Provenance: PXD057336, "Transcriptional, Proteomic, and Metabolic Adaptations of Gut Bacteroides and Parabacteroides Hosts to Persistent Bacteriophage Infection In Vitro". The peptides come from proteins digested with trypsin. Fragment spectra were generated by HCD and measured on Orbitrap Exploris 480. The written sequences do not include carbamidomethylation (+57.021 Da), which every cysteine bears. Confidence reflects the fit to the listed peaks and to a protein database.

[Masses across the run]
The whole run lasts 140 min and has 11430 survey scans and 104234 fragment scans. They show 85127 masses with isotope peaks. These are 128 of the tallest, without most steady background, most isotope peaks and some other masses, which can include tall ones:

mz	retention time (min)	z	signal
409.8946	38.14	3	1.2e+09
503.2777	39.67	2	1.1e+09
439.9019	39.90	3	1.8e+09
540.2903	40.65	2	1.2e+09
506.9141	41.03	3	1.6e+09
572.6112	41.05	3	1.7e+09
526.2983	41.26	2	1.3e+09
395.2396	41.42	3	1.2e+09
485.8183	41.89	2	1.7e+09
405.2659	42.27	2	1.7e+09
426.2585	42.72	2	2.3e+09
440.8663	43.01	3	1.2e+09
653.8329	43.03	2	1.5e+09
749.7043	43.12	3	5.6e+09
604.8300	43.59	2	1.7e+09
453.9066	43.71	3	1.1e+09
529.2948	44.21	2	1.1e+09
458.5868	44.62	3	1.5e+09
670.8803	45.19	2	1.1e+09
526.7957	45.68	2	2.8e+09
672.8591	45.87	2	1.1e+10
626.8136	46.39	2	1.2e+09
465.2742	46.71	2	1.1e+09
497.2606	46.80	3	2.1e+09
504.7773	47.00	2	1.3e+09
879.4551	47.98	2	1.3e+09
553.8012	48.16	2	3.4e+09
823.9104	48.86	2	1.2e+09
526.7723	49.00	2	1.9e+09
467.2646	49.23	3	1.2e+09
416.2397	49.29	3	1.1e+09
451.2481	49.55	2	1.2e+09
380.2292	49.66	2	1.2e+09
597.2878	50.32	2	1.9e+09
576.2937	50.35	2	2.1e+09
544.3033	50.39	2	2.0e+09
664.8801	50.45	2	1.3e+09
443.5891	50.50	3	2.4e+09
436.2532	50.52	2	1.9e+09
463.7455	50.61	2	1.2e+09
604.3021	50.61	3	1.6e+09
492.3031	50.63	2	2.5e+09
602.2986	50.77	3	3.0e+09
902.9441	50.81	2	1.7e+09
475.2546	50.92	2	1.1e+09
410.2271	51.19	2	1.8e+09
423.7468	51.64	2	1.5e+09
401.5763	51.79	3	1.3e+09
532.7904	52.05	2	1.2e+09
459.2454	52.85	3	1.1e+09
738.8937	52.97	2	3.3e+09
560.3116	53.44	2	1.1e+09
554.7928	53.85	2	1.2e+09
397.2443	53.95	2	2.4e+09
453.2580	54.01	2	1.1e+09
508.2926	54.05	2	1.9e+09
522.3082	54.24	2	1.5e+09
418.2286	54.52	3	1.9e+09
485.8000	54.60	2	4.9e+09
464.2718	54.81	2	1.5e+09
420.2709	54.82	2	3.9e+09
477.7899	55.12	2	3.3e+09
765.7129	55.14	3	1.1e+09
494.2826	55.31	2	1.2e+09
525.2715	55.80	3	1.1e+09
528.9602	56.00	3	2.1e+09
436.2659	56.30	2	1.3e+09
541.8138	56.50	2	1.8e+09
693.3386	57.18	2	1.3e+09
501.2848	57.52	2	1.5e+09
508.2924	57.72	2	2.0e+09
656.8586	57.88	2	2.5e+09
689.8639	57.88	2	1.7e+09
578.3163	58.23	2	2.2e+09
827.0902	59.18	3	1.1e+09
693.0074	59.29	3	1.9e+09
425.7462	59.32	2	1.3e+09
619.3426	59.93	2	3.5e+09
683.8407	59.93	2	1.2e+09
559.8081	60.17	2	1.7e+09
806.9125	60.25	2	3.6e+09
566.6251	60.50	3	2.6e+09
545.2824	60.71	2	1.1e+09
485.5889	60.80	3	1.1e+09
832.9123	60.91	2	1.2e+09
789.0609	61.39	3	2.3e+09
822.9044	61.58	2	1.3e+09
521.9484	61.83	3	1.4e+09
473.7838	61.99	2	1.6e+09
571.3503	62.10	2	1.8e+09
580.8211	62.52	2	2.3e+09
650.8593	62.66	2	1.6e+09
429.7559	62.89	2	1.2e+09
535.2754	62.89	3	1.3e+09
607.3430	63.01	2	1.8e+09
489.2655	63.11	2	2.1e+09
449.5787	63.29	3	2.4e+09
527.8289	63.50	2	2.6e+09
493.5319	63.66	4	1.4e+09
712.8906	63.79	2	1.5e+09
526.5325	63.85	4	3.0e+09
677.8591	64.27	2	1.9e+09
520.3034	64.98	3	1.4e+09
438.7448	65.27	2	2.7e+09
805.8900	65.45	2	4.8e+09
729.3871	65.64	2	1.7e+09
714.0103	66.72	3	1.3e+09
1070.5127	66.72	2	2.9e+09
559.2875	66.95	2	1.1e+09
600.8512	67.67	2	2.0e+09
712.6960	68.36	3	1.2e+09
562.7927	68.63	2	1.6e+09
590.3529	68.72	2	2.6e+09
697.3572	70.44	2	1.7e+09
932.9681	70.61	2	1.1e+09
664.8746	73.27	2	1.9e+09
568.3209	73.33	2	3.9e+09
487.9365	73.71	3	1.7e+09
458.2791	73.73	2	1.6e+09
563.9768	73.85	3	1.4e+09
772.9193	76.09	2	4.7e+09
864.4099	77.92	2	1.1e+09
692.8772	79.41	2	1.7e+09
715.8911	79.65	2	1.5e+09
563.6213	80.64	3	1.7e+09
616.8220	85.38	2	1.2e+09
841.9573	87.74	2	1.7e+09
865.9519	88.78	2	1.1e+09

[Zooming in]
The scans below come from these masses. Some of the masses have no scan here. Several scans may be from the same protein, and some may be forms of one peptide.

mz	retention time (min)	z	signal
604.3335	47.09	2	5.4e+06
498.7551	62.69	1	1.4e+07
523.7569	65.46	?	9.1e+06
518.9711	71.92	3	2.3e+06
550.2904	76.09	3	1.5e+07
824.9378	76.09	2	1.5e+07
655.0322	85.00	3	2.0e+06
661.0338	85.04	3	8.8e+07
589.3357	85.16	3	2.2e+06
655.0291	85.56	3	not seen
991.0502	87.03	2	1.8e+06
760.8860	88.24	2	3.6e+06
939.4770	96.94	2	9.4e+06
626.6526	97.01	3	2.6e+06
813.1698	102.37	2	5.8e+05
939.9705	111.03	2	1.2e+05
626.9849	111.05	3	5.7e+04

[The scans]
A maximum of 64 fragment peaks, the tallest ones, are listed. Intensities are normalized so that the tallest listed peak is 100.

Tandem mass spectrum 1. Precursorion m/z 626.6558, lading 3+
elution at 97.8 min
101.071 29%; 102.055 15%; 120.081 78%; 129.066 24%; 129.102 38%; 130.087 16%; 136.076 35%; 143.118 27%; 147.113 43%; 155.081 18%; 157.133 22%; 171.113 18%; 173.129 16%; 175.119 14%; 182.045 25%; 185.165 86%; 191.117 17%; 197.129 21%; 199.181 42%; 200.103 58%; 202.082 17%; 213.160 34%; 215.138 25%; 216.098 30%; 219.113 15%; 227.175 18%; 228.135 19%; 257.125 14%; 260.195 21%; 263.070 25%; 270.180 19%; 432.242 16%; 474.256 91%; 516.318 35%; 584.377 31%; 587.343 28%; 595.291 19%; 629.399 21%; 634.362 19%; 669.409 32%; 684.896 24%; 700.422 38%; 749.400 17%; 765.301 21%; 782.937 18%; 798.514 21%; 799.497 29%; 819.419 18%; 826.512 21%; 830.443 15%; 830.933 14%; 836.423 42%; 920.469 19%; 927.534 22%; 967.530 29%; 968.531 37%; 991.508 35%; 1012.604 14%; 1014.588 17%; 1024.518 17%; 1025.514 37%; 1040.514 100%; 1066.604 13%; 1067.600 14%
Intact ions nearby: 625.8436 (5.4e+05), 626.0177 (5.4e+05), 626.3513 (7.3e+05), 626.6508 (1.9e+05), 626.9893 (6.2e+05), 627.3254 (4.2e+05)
Marked peaks:
147.113,y_1 +K
474.256,y_4 +PTE
587.343,y_5 +I
700.422,y_6 +L
799.497,y_7 +V
927.534,y_8 +Q
1014.588,y_9 +S
202.082,b_2 +NS
765.301,b_7
129.102,y_1-H2O
130.087,y_1-NH3
830.443,y_15-NH3++
101.071,immonium Q
102.055,immonium E
136.076,immonium Y
Proposed peptide: NSDLGDYVSQVLIPTEK, probability 99%
From: Transcription termination/antitermination protein NusG (nusG, A0A3E4L201, Bacteroides intestinalis)

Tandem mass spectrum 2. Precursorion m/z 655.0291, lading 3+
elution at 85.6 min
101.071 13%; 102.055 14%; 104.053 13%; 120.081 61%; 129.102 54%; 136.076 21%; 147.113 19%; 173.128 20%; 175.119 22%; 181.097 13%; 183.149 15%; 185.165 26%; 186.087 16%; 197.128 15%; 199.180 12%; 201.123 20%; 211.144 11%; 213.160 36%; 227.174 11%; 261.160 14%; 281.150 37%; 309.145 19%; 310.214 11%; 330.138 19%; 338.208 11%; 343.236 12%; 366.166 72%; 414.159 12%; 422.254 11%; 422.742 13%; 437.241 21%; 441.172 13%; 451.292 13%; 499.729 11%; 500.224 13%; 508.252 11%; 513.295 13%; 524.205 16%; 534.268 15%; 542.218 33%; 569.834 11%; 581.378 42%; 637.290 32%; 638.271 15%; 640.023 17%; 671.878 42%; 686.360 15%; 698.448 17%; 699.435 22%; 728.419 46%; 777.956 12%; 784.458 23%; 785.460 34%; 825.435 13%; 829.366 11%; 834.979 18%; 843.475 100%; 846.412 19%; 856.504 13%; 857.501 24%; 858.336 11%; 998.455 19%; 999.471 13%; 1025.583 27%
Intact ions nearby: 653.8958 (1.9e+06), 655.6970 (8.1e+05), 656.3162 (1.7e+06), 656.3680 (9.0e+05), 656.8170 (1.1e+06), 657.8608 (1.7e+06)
Marked peaks:
175.119,y_1 +R
581.378,y_5
1025.583,y_10
513.295,y_10++
569.834,y_11++ +L
671.878,y_13++ +GF
728.419,y_14++ +I
777.956,y_15++ +V
834.979,y_16++ +N
508.252,b_5
825.435,b_8 +IGF
310.214,int VPL
120.081,immonium F
Proposed peptide: NT[-18.0106]PNVIGFLGGSDKPVPLR, probability 40%
From: Transcription termination/antitermination protein NusG (nusG, A0A3E4L201, Bacteroides intestinalis), if the peptide is right

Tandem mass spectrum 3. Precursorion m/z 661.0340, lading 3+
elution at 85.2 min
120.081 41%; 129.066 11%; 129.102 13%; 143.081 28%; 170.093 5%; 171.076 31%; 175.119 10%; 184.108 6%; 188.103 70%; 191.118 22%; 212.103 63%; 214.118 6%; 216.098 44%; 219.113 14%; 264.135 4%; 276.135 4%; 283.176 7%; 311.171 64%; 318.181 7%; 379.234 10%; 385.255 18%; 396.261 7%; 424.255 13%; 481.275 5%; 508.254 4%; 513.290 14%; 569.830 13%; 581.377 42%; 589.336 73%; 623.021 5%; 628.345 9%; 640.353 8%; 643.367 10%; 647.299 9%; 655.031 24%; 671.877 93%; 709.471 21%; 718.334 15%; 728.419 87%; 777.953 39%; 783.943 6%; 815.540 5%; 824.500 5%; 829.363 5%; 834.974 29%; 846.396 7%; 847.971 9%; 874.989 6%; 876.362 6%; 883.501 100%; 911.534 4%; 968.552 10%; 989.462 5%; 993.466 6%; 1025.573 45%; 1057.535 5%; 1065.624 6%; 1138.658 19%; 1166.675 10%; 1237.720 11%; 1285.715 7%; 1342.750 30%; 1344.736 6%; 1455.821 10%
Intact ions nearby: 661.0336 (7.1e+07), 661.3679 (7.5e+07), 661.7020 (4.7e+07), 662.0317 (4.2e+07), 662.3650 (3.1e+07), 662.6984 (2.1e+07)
Marked peaks:
175.119,y_1 +R
385.255,y_3 +PL
581.377,y_5 +PV
709.471,y_6 +K
824.500,y_7 +D
911.534,y_8 +S
968.552,y_9 +G
1025.573,y_10 +G
513.290,y_10++
1138.658,y_11 +L
569.830,y_11++
1285.715,y_12 +F
643.367,y_12++
1342.750,y_13 +G
671.877,y_13++
1455.821,y_14 +I
728.419,y_14++
777.953,y_15++ +V
834.974,y_16++ +N
883.501,y_17++ +P
589.336,y_17+++
623.021,y_18+++ +T
216.098,b_2 +NT
874.989,y_17-NH3++
508.254,b_5-H2O
188.103,a_2
655.031,precursor-H2O+++
184.108,int PN-CO
212.103,int PN
214.118,int NV
311.171,int PNV
318.181,int IGF
424.255,int PNVI
481.275,int PNVIG
628.345,int PNVIGF
120.081,immonium F
Proposed peptide: NTPNVIGFLGGSDKPVPLR, probability 99%
From: Transcription termination/antitermination protein NusG (nusG, A0A3E4L201, Bacteroides intestinalis)
Probable second peptide in the scan: QYPSEAAELFQAAEDNAK [z=3] - y_6 647.299, y_7 718.334, y_8 846.396, b_9 989.462, y_9 993.466

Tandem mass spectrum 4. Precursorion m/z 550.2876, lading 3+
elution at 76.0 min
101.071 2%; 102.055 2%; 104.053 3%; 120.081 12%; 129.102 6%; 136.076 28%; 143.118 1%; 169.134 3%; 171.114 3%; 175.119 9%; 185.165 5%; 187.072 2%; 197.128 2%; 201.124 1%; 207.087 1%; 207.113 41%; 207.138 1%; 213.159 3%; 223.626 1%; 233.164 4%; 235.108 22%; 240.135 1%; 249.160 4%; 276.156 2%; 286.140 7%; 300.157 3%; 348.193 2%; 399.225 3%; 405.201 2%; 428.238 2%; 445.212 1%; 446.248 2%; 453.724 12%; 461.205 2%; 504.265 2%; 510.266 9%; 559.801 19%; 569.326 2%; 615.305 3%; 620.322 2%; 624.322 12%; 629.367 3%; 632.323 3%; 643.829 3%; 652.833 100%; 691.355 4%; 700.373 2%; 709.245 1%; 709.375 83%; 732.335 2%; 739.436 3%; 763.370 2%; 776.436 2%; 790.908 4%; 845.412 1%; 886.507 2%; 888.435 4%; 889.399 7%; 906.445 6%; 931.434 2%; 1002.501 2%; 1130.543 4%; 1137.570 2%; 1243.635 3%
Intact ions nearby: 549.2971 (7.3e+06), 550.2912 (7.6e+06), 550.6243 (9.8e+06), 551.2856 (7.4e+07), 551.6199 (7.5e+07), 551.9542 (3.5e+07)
Marked peaks:
276.156,y_2 +KE
405.201,y_3 +E
504.265,y_4 +V
632.323,y_5 +Q
763.370,y_6 +M
569.326,b_5
739.436,b_7 +LG
886.507,b_8 +F
615.305,y_5-NH3
652.833,y_11-H2O++
300.157,int ELG
101.071,immonium Q
102.055,immonium E
104.053,immonium M
120.081,immonium F
Proposed peptide: KTPLELGFMQVEKE, probability 90%
From: Transcription termination/antitermination protein NusG (nusG, A0A3E4L201, Bacteroides intestinalis)
Probable second peptide in the scan: IGQNVADFLAADMKR [z=3] - b_2 171.114, y_1 175.119, y_5 620.322, y_6 691.355, b_8 845.412, y_10 1137.570

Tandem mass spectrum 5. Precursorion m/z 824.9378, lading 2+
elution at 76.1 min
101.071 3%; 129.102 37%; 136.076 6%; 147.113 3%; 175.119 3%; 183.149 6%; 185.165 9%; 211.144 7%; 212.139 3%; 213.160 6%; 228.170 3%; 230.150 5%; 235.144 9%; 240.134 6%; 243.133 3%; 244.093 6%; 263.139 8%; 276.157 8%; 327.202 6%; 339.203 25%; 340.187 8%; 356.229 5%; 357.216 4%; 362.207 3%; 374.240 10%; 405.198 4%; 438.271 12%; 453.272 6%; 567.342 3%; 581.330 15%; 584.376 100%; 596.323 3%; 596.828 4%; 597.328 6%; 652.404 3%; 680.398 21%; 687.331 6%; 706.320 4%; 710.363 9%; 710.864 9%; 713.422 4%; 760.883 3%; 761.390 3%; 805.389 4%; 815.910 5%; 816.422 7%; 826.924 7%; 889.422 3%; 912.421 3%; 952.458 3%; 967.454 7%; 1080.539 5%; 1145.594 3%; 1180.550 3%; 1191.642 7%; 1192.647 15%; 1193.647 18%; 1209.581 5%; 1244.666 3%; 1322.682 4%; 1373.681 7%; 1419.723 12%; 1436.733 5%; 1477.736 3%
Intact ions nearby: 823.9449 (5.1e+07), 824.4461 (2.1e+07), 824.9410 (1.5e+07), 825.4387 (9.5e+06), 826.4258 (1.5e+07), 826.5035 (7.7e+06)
Marked peaks:
276.157,y_2 +KE
405.198,y_3 +E
967.454,y_8
1080.539,y_9 +L
1209.581,y_10 +E
1322.682,y_11 +L
1419.723,y_12 +P
710.363,y_12++
760.883,y_13++ +T
230.150,b_2 +KT
327.202,b_3 +P
1145.594,b_10
1244.666,b_11 +V
212.139,b_2-H2O
816.422,precursor-NH3++
101.071,immonium Q
710.864,y_12++ isotope
761.390,y_13++ isotope
Proposed peptide: KTPLELGFMQVEKE, probability 99%
From: Transcription termination/antitermination protein NusG (nusG, A0A3E4L201, Bacteroides intestinalis)
Probable second peptide in the scan: YVVMSAPSKDDTPMFVCGVNEK [z=3] - y_1 147.113, b_2 263.139, b_3 362.207, y_6 706.320, y_7 805.389, y_8 952.458, y_10 1180.550

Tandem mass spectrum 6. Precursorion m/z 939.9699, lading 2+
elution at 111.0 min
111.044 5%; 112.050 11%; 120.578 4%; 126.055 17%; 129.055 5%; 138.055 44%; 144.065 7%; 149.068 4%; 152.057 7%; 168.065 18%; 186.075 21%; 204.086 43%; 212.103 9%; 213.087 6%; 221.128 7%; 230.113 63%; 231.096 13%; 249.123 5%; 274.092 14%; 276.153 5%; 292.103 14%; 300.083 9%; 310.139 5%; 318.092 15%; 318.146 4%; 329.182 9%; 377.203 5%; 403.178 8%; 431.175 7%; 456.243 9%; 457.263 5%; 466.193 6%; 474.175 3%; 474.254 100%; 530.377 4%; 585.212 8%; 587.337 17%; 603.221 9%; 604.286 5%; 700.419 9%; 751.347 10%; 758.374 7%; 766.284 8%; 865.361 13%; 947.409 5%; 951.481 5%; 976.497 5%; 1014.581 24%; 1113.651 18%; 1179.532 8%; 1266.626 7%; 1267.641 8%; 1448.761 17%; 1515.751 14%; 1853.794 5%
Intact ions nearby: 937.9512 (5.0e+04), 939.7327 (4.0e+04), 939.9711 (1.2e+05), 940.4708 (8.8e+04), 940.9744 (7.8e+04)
Relative to scan 1, the neutral mass is about 0.98 Da heavier. The peaks in common include scan 1's y_4, y_5, y_6 and y_9. Shifted by that mass: scan 1's b_7 to 766.284.
Marked peaks:
276.153,y_2 +EK
377.203,y_3 +T
474.254,y_4 +P
587.337,y_5 +I
700.419,y_6 +L
1014.581,y_9 +SQV
1113.651,y_10 +V
1448.761,y_13 +GDY
318.092,b_3 +N[+0.9840]SD
431.175,b_4 +L
603.221,b_6 +GD
766.284,b_7 +Y
865.361,b_8 +V
456.243,y_4-H2O
300.083,b_3-H2O
585.212,b_6-H2O
403.178,a_4
Proposed peptide: N[+0.9840]SDLGDYVSQVLIPTEK, probability 98%
From: Transcription termination/antitermination protein NusG (nusG, A0A3E4L201, Bacteroides intestinalis)

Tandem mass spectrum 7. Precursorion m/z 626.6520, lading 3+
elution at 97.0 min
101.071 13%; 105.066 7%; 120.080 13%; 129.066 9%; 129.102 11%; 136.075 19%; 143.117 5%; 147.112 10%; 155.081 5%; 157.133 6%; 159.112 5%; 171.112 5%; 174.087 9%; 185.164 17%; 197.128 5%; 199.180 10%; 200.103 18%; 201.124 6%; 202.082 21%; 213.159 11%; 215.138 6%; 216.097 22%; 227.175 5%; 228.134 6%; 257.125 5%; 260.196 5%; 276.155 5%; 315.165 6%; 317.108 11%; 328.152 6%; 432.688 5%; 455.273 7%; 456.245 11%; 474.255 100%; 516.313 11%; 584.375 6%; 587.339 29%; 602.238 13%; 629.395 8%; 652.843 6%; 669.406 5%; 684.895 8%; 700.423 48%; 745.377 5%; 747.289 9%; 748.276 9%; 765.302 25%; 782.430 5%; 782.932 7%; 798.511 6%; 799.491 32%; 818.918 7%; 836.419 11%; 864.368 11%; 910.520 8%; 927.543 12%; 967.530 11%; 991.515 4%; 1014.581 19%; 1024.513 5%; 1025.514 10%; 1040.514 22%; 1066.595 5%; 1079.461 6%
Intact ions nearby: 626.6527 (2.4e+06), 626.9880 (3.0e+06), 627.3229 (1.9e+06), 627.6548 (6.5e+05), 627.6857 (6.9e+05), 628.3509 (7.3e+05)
Same precursor as scan 1. Recurring here: scan 1's b_7, y_1, y_4, y_5, y_6, y_7, y_8 and y_9.
Marked peaks:
147.112,y_1 +K
276.155,y_2 +E
474.255,y_4 +PT
587.339,y_5 +I
700.423,y_6 +L
799.491,y_7 +V
927.543,y_8 +Q
1014.581,y_9 +S
202.082,b_2 +NS
317.108,b_3 +D
602.238,b_6 +LGD
765.302,b_7 +Y
864.368,b_8 +V
1079.461,b_10 +SQ
129.102,y_1-H2O
456.245,y_4-H2O
910.520,y_8-NH3
455.273,y_8-H2O++
747.289,b_7-H2O
748.276,b_7-NH3
174.087,a_2
143.117,int LG-CO
171.112,int LG
185.164,int VL-CO
199.180,int LI-CO
213.159,int VL
216.097,int SQ
227.175,int LI
228.134,int QV
315.165,int VSQ
328.152,int PTE
101.071,immonium Q
136.075,immonium Y
Proposed peptide: NSDLGDYVSQVLIPTEK, probability 99%
From: Transcription termination/antitermination protein NusG (nusG, A0A3E4L201, Bacteroides intestinalis)

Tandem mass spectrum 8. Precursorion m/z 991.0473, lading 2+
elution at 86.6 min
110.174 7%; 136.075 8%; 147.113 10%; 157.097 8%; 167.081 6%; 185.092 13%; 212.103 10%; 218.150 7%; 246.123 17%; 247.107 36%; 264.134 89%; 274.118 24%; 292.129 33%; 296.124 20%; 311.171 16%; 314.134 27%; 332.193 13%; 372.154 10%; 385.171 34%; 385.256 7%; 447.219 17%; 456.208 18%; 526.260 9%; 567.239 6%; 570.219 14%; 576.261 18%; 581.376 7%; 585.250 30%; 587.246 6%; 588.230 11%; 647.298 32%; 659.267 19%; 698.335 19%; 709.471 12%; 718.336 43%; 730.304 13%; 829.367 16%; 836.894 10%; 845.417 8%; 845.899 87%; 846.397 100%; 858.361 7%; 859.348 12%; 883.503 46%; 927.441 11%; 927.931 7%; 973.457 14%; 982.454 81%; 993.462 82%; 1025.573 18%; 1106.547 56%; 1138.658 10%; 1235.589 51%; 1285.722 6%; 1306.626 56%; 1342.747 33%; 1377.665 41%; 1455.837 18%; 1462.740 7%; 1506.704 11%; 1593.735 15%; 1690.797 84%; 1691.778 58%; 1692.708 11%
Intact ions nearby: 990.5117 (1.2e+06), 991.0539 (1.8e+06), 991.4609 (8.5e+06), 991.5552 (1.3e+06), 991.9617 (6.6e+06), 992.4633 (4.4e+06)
Same neutral mass as scan 3, in a different charge state. The peaks in common include that scan's y_5, y_6, y_10, y_11, y_12, y_13, y_14 and y_17++.
Marked peaks:
385.256,y_3 +PLR
581.376,y_5 +PV
709.471,y_6 +K
1025.573,y_10
1138.658,y_11 +L
1285.722,y_12 +F
1342.747,y_13 +G
1455.837,y_14 +I
883.503,y_17++ +PNV
526.260,b_5
296.124,b_3-NH3
Proposed peptide: NTPNVIGFLGGSDKPVPLR, probability 90%
From: Transcription termination/antitermination protein NusG (nusG, A0A3E4L201, Bacteroides intestinalis)
Probable second peptide in the scan: QYPSEAAELFQAAEDNAK [z=2] - y_1 147.113, y_2 218.150, b_2 292.129, y_3 332.193, y_4 447.219, y_5 576.261, y_6 647.298, y_7 718.336, y_8 846.397, y_9 993.462, y_10 1106.547, y_11 1235.589, y_12 1306.626, y_13 1377.665, y_14 1506.704, y_15 1593.735, y_16 1690.797

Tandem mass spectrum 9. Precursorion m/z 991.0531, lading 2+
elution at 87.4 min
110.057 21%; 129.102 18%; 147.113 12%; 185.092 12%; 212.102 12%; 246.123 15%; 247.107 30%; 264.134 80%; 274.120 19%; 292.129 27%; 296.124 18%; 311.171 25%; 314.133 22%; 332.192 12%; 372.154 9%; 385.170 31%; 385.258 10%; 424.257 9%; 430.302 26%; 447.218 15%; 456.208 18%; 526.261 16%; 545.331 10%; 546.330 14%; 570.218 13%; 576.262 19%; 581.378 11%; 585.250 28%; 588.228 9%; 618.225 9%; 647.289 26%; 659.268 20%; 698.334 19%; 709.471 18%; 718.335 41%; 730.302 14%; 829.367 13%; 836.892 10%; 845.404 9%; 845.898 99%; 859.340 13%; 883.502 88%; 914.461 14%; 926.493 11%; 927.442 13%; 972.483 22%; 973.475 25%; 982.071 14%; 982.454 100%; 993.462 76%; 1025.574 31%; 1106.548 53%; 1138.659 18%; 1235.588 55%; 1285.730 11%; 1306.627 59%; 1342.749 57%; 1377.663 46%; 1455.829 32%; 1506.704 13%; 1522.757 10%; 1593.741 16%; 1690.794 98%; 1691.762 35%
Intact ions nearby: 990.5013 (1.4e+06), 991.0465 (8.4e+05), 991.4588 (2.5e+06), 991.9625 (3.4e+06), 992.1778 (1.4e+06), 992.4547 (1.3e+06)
The same neutral mass as scan 3, in a different charge state, but 2 min later. Shared peaks include that scan's y_5, y_6, y_10, y_11, y_12, y_13, y_14 and y_17++.
Marked peaks:
385.258,y_3 +PLR
581.378,y_5 +PV
709.471,y_6 +K
1025.574,y_10
1138.659,y_11 +L
1285.730,y_12 +F
1342.749,y_13 +G
1455.829,y_14 +I
883.502,y_17++ +PNV
526.261,b_5
296.124,b_3-NH3
Proposed peptide: NTPNVIGFLGGSDKPVPLR, probability 90%
From: Transcription termination/antitermination protein NusG (nusG, A0A3E4L201, Bacteroides intestinalis)
Probable second peptide in the scan: QYPSEAAELFQAAEDNAK [z=2] - y_1 147.113, b_2 292.129, y_3 332.192, y_4 447.218, y_5 576.262, y_7 718.335, y_9 993.462, y_10 1106.548, y_11 1235.588, y_12 1306.627, y_13 1377.663, y_14 1506.704, y_15 1593.741, y_16 1690.794

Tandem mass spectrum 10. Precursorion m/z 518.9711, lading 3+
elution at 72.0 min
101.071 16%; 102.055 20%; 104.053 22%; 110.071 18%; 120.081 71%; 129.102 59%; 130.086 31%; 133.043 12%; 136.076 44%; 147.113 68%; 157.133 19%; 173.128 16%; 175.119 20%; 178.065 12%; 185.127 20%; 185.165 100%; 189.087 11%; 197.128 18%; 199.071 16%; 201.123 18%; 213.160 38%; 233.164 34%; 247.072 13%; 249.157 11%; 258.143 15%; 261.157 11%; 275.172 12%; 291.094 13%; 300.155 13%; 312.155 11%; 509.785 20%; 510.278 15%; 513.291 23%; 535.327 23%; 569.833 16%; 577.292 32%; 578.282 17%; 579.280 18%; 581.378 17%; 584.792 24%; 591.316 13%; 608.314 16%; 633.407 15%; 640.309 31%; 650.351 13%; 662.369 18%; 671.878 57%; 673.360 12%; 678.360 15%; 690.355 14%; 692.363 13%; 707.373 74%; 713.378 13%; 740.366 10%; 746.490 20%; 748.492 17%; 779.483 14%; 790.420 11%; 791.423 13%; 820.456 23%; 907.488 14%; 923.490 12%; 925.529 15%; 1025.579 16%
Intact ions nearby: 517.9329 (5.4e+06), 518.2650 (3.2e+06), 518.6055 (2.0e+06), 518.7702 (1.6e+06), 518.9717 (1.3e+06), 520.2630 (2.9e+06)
Against scan 3, this peptide measures about 426.19 Da lighter. Recurring here: that scan's y_1, y_5, y_10, y_10++, y_11++ and y_13++.
Marked peaks:
175.119,y_1 +R
581.378,y_5
1025.579,y_10
513.291,y_10++
569.833,y_11++ +L
671.878,y_13++ +GF
213.160,b_2 +VI
185.165,a_2
120.081,immonium F
Proposed peptide: VIGFLGGSDKPVPLR, probability 70%
From: Transcription termination/antitermination protein NusG (nusG, A0A3E4L201, Bacteroides intestinalis), if the peptide is right

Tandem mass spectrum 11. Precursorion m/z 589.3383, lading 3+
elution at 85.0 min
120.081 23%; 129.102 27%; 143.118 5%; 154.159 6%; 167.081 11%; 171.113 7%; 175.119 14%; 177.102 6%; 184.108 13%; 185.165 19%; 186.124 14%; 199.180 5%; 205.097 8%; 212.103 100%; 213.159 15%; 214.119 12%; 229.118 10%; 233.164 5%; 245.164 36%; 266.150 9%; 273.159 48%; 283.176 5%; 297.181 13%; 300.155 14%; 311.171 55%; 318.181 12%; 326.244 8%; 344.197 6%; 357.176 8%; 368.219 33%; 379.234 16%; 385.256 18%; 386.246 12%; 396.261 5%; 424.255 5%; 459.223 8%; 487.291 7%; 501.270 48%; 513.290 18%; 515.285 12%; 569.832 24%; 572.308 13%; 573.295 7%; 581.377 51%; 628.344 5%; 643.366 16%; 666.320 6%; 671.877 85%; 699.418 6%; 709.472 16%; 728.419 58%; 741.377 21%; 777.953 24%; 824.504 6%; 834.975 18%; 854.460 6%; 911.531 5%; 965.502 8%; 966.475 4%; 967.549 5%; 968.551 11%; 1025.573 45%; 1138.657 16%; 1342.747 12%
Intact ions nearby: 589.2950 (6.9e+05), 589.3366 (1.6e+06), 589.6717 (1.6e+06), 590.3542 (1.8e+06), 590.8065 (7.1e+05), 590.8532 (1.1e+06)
Compared with scan 8, the neutral mass is about 215.09 Da lighter. Shared peaks include scan 8's y_3, y_5, y_6, y_10, y_11 and y_13. Moved by the same mass: scan 8's b_5 to 311.171 (b_3 here).
Marked peaks:
175.119,y_1 +R
385.256,y_3 +PL
581.377,y_5 +PV
709.472,y_6 +K
824.504,y_7 +D
911.531,y_8 +S
968.551,y_9 +G
1025.573,y_10 +G
513.290,y_10++
1138.657,y_11 +L
569.832,y_11++
643.366,y_12++ +F
1342.747,y_13 +G
671.877,y_13++
728.419,y_14++ +I
777.953,y_15++ +V
834.975,y_16++ +N
212.103,b_2 +PN
311.171,b_3 +V
424.255,b_4 +I
628.344,b_6 +GF
184.108,a_2
283.176,a_3
396.261,a_4
143.118,int IG-CO
171.113,int IG
177.102,int GF-CO
185.165,int VI-CO
186.124,int NV-CO
205.097,int GF
213.159,int VI
214.119,int NV
318.181,int IGF
120.081,immonium F
Proposed peptide: PNVIGFLGGSDKPVPLR, probability 99%
From: Transcription termination/antitermination protein NusG (nusG, A0A3E4L201, Bacteroides intestinalis)

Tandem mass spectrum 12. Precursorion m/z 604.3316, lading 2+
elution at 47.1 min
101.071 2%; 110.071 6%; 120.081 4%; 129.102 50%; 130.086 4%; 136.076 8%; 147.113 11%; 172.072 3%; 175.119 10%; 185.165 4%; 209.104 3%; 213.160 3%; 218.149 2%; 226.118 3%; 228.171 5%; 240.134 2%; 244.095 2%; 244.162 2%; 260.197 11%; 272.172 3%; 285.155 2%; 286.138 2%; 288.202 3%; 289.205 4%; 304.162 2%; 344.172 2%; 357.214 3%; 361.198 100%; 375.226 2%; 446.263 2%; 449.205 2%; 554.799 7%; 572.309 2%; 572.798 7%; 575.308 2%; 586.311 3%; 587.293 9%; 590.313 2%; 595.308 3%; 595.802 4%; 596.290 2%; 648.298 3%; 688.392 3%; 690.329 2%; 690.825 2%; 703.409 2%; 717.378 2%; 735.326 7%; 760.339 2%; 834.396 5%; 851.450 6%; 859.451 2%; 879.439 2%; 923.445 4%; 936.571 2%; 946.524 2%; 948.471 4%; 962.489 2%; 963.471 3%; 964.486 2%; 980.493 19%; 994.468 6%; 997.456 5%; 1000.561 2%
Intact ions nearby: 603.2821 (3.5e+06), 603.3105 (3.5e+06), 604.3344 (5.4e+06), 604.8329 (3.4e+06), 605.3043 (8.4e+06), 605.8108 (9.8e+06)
Marked peaks:
147.113,y_1 +K
260.197,y_2 +I
375.226,y_3 +D
446.263,y_4 +A
575.308,y_5 +E
688.392,y_6 +L
851.450,y_7 +Y
980.493,y_8 +E
554.799,y_9++ +K
228.171,b_2 +VK
357.214,b_3 +E
948.471,b_8
129.102,y_1-H2O
130.086,y_1-NH3
962.489,y_8-H2O
963.471,y_8-NH3
136.076,immonium Y
Proposed peptide: VKEYLEADIK, probability 75% or VKEYLEADLK, probability 25%
From: Transcription termination/antitermination protein NusG (nusG, A0A3E4L201, Bacteroides intestinalis)

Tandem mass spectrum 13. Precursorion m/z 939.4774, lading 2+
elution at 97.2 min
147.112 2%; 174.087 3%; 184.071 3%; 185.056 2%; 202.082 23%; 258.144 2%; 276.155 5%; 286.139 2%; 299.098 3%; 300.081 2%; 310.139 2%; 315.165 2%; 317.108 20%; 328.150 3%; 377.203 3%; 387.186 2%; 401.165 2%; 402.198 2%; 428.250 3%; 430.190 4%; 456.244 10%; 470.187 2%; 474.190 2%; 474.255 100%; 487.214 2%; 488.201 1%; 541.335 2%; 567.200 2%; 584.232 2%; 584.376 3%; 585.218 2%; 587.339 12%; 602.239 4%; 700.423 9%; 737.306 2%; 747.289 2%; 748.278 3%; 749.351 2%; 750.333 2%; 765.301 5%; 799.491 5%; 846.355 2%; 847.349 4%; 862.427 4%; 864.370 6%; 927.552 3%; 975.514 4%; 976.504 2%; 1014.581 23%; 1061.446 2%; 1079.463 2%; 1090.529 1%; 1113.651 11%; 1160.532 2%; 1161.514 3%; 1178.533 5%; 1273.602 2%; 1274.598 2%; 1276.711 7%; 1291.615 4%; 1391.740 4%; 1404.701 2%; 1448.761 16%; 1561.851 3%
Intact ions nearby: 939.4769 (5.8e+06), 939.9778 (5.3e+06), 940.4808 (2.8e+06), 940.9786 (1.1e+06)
The same neutral mass as scan 1, at another charge. Recurring here: scan 1's b_7, y_1, y_4, y_5, y_6, y_7, y_8 and y_9.
Marked peaks:
147.112,y_1 +K
276.155,y_2 +E
377.203,y_3 +T
474.255,y_4 +P
587.339,y_5 +I
700.423,y_6 +L
799.491,y_7 +V
927.552,y_8 +Q
1014.581,y_9 +S
1113.651,y_10 +V
1276.711,y_11 +Y
1391.740,y_12 +D
1448.761,y_13 +G
1561.851,y_14 +L
202.082,b_2 +NS
317.108,b_3 +D
430.190,b_4 +L
487.214,b_5 +G
602.239,b_6 +D
765.301,b_7 +Y
864.370,b_8 +V
1079.463,b_10 +SQ
1178.533,b_11 +V
1291.615,b_12 +L
1404.701,b_13 +I
258.144,y_2-H2O
456.244,y_4-H2O
184.071,b_2-H2O
185.056,b_2-NH3
299.098,b_3-H2O
300.081,b_3-NH3
470.187,b_5-NH3
584.232,b_6-H2O
585.218,b_6-NH3
747.289,b_7-H2O
748.278,b_7-NH3
846.355,b_8-H2O
847.349,b_8-NH3
1061.446,b_10-H2O
1161.514,b_11-NH3
1273.602,b_12-H2O
1274.598,b_12-NH3
174.087,a_2
402.198,a_4
737.306,a_7
286.139,int DLG
310.139,int PTE-H2O
315.165,int VSQ
328.150,int PTE
401.165,int DLGD
428.250,int SQVL
Proposed peptide: NSDLGDYVSQVLIPTEK, probability 99%
From: Transcription termination/antitermination protein NusG (nusG, A0A3E4L201, Bacteroides intestinalis)

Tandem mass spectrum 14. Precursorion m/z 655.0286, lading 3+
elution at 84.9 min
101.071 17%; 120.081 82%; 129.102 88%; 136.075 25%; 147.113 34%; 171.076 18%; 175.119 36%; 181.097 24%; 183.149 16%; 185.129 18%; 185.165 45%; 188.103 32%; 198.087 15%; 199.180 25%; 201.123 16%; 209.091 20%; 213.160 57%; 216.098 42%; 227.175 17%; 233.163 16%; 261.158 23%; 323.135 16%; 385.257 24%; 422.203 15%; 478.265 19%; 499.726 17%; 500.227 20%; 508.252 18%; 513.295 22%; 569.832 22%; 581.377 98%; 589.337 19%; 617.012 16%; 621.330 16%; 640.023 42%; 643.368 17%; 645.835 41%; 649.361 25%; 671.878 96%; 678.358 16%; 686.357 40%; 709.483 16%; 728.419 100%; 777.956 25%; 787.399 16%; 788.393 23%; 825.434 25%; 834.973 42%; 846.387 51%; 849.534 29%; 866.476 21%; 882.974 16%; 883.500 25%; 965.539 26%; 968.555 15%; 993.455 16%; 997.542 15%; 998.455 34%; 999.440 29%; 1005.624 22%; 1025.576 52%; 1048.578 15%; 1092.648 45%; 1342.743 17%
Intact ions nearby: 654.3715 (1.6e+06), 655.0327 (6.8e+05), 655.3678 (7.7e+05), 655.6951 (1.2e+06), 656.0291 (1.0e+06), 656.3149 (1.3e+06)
Against scan 8, the neutral mass is about 18.02 Da lighter. Shared peaks include scan 8's y_3, y_5, y_10, y_13 and y_17++. Shifted by that mass: scan 8's b_5 to 508.252.
Marked peaks:
175.119,y_1 +R
385.257,y_3 +PL
581.377,y_5 +PV
968.555,y_9
1025.576,y_10 +G
513.295,y_10++
569.832,y_11++ +L
643.368,y_12++ +F
1342.743,y_13 +G
671.878,y_13++
728.419,y_14++ +I
777.956,y_15++ +V
834.973,y_16++ +N
883.500,y_17++ +P
589.337,y_17+++
617.012,y_18+++ +T[-18.0106]
198.087,b_2 +NT[-18.0106]
508.252,b_5 +PNV
621.330,b_6 +I
678.358,b_7 +G
825.434,b_8 +F
649.361,precursor-NH3+++
181.097,int T[-18.0106]P
185.165,int VI-CO
213.160,int VI
233.163,int FL-CO
261.158,int FL
120.081,immonium F
Proposed peptide: NT[-18.0106]PNVIGFLGGSDKPVPLR, probability 85%
From: Transcription termination/antitermination protein NusG (nusG, A0A3E4L201, Bacteroides intestinalis)

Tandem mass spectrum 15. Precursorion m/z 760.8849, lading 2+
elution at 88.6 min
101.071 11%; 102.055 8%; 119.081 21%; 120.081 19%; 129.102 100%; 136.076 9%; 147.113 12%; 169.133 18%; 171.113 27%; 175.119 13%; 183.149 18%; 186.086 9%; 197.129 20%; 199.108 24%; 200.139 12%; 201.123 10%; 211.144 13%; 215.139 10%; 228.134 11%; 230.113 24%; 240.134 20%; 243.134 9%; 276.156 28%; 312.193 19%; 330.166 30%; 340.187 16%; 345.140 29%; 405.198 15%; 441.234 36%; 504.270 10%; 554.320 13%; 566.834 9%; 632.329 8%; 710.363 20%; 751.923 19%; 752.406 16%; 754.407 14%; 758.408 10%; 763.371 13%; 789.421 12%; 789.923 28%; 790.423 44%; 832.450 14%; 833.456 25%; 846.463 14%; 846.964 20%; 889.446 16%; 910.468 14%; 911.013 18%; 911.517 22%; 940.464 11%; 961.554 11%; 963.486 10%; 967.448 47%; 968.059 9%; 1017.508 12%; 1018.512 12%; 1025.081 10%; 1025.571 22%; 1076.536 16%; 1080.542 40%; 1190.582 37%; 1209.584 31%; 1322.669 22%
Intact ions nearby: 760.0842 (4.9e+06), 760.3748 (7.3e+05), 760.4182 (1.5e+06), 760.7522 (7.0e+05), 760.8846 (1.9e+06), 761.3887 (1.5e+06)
Relative to scan 4, the neutral mass is about 128.09 Da lighter. Shared peaks include that scan's y_2, y_3, y_4, y_5 and y_6. Moved by the same mass: scan 4's b_5 to 441.234 (b_4 here), b_8 to 758.408 (b_7 here).
Marked peaks:
276.156,y_2 +KE
405.198,y_3 +E
504.270,y_4 +V
632.329,y_5 +Q
763.371,y_6 +M
967.448,y_8 +GF
1080.542,y_9 +L
1209.584,y_10 +E
1322.669,y_11 +L
710.363,y_12++ +P
199.108,b_2 +TP
312.193,b_3 +L
441.234,b_4 +E
554.320,b_5 +L
758.408,b_7 +GF
889.446,b_8 +M
1017.508,b_9 +Q
171.113,a_2
340.187,int PLE
101.071,immonium Q
102.055,immonium E
120.081,immonium F
1018.512,b_9 isotope
Proposed peptide: TPLELGFMQVEKE, probability 99%
From: Transcription termination/antitermination protein NusG (nusG, A0A3E4L201, Bacteroides intestinalis)

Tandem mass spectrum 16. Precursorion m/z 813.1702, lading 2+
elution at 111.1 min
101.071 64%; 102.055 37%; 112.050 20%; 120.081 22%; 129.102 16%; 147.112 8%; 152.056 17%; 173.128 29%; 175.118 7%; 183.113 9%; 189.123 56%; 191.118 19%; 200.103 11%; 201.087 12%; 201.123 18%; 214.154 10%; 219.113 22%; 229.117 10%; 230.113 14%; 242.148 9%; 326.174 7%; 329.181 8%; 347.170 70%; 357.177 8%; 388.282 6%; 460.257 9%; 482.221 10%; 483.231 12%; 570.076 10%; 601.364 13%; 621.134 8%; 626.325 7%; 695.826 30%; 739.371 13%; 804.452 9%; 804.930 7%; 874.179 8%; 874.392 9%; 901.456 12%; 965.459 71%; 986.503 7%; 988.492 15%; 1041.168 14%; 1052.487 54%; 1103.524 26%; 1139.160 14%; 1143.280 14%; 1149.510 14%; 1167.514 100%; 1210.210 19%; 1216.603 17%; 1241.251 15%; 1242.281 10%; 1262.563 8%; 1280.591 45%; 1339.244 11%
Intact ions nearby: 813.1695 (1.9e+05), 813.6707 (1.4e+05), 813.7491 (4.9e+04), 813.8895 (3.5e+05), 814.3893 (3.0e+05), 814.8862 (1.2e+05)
Marked peaks: nothing assigned
Proposed peptide: no confident match
A peptide near this m/z would explain some peaks: FAQIDSPESGIM[+15.9949]TSK [z=2] - y_1 147.112, b_2 219.113, b_3 347.170, b_4 460.257, y_9 965.459, y_10 1052.487, y_11 1167.514

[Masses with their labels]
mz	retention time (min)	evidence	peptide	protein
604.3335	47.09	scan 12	VKEYLEADIK (I or L uncertain)	nusG
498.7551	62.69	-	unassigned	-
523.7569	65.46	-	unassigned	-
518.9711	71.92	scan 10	VIGFLGGSDKPVPLR (uncertain)	nusG, if the peptide is right
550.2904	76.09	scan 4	KTPLELGFMQVEKE	nusG
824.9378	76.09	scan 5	KTPLELGFMQVEKE	nusG
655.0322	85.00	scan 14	NT[-18.0106]PNVIGFLGGSDKPVPLR	nusG
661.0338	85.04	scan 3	NTPNVIGFLGGSDKPVPLR	nusG
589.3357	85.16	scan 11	PNVIGFLGGSDKPVPLR	nusG
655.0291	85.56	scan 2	NT[-18.0106]PNVIGFLGGSDKPVPLR (only a guess)	nusG, if the peptide is right
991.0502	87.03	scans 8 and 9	NTPNVIGFLGGSDKPVPLR	nusG
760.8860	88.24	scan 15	TPLELGFMQVEKE	nusG
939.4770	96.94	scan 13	NSDLGDYVSQVLIPTEK	nusG
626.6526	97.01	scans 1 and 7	NSDLGDYVSQVLIPTEK	nusG
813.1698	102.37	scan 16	unassigned	-
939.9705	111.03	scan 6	N[+0.9840]SDLGDYVSQVLIPTEK	nusG
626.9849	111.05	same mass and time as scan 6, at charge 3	N[+0.9840]SDLGDYVSQVLIPTEK	nusG

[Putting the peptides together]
- Scans 1, 3, 4, 5, 6, 7, 8, 9, 11, 12, 13, 14 and 15: 6 peptides of Transcription termination/antitermination protein NusG (nusG, A0A3E4L201, Bacteroides intestinalis). These scans cover residues 21-47, 84-102 and 167-180 of its 180 residues. Scans 2 and 10 may belong here too.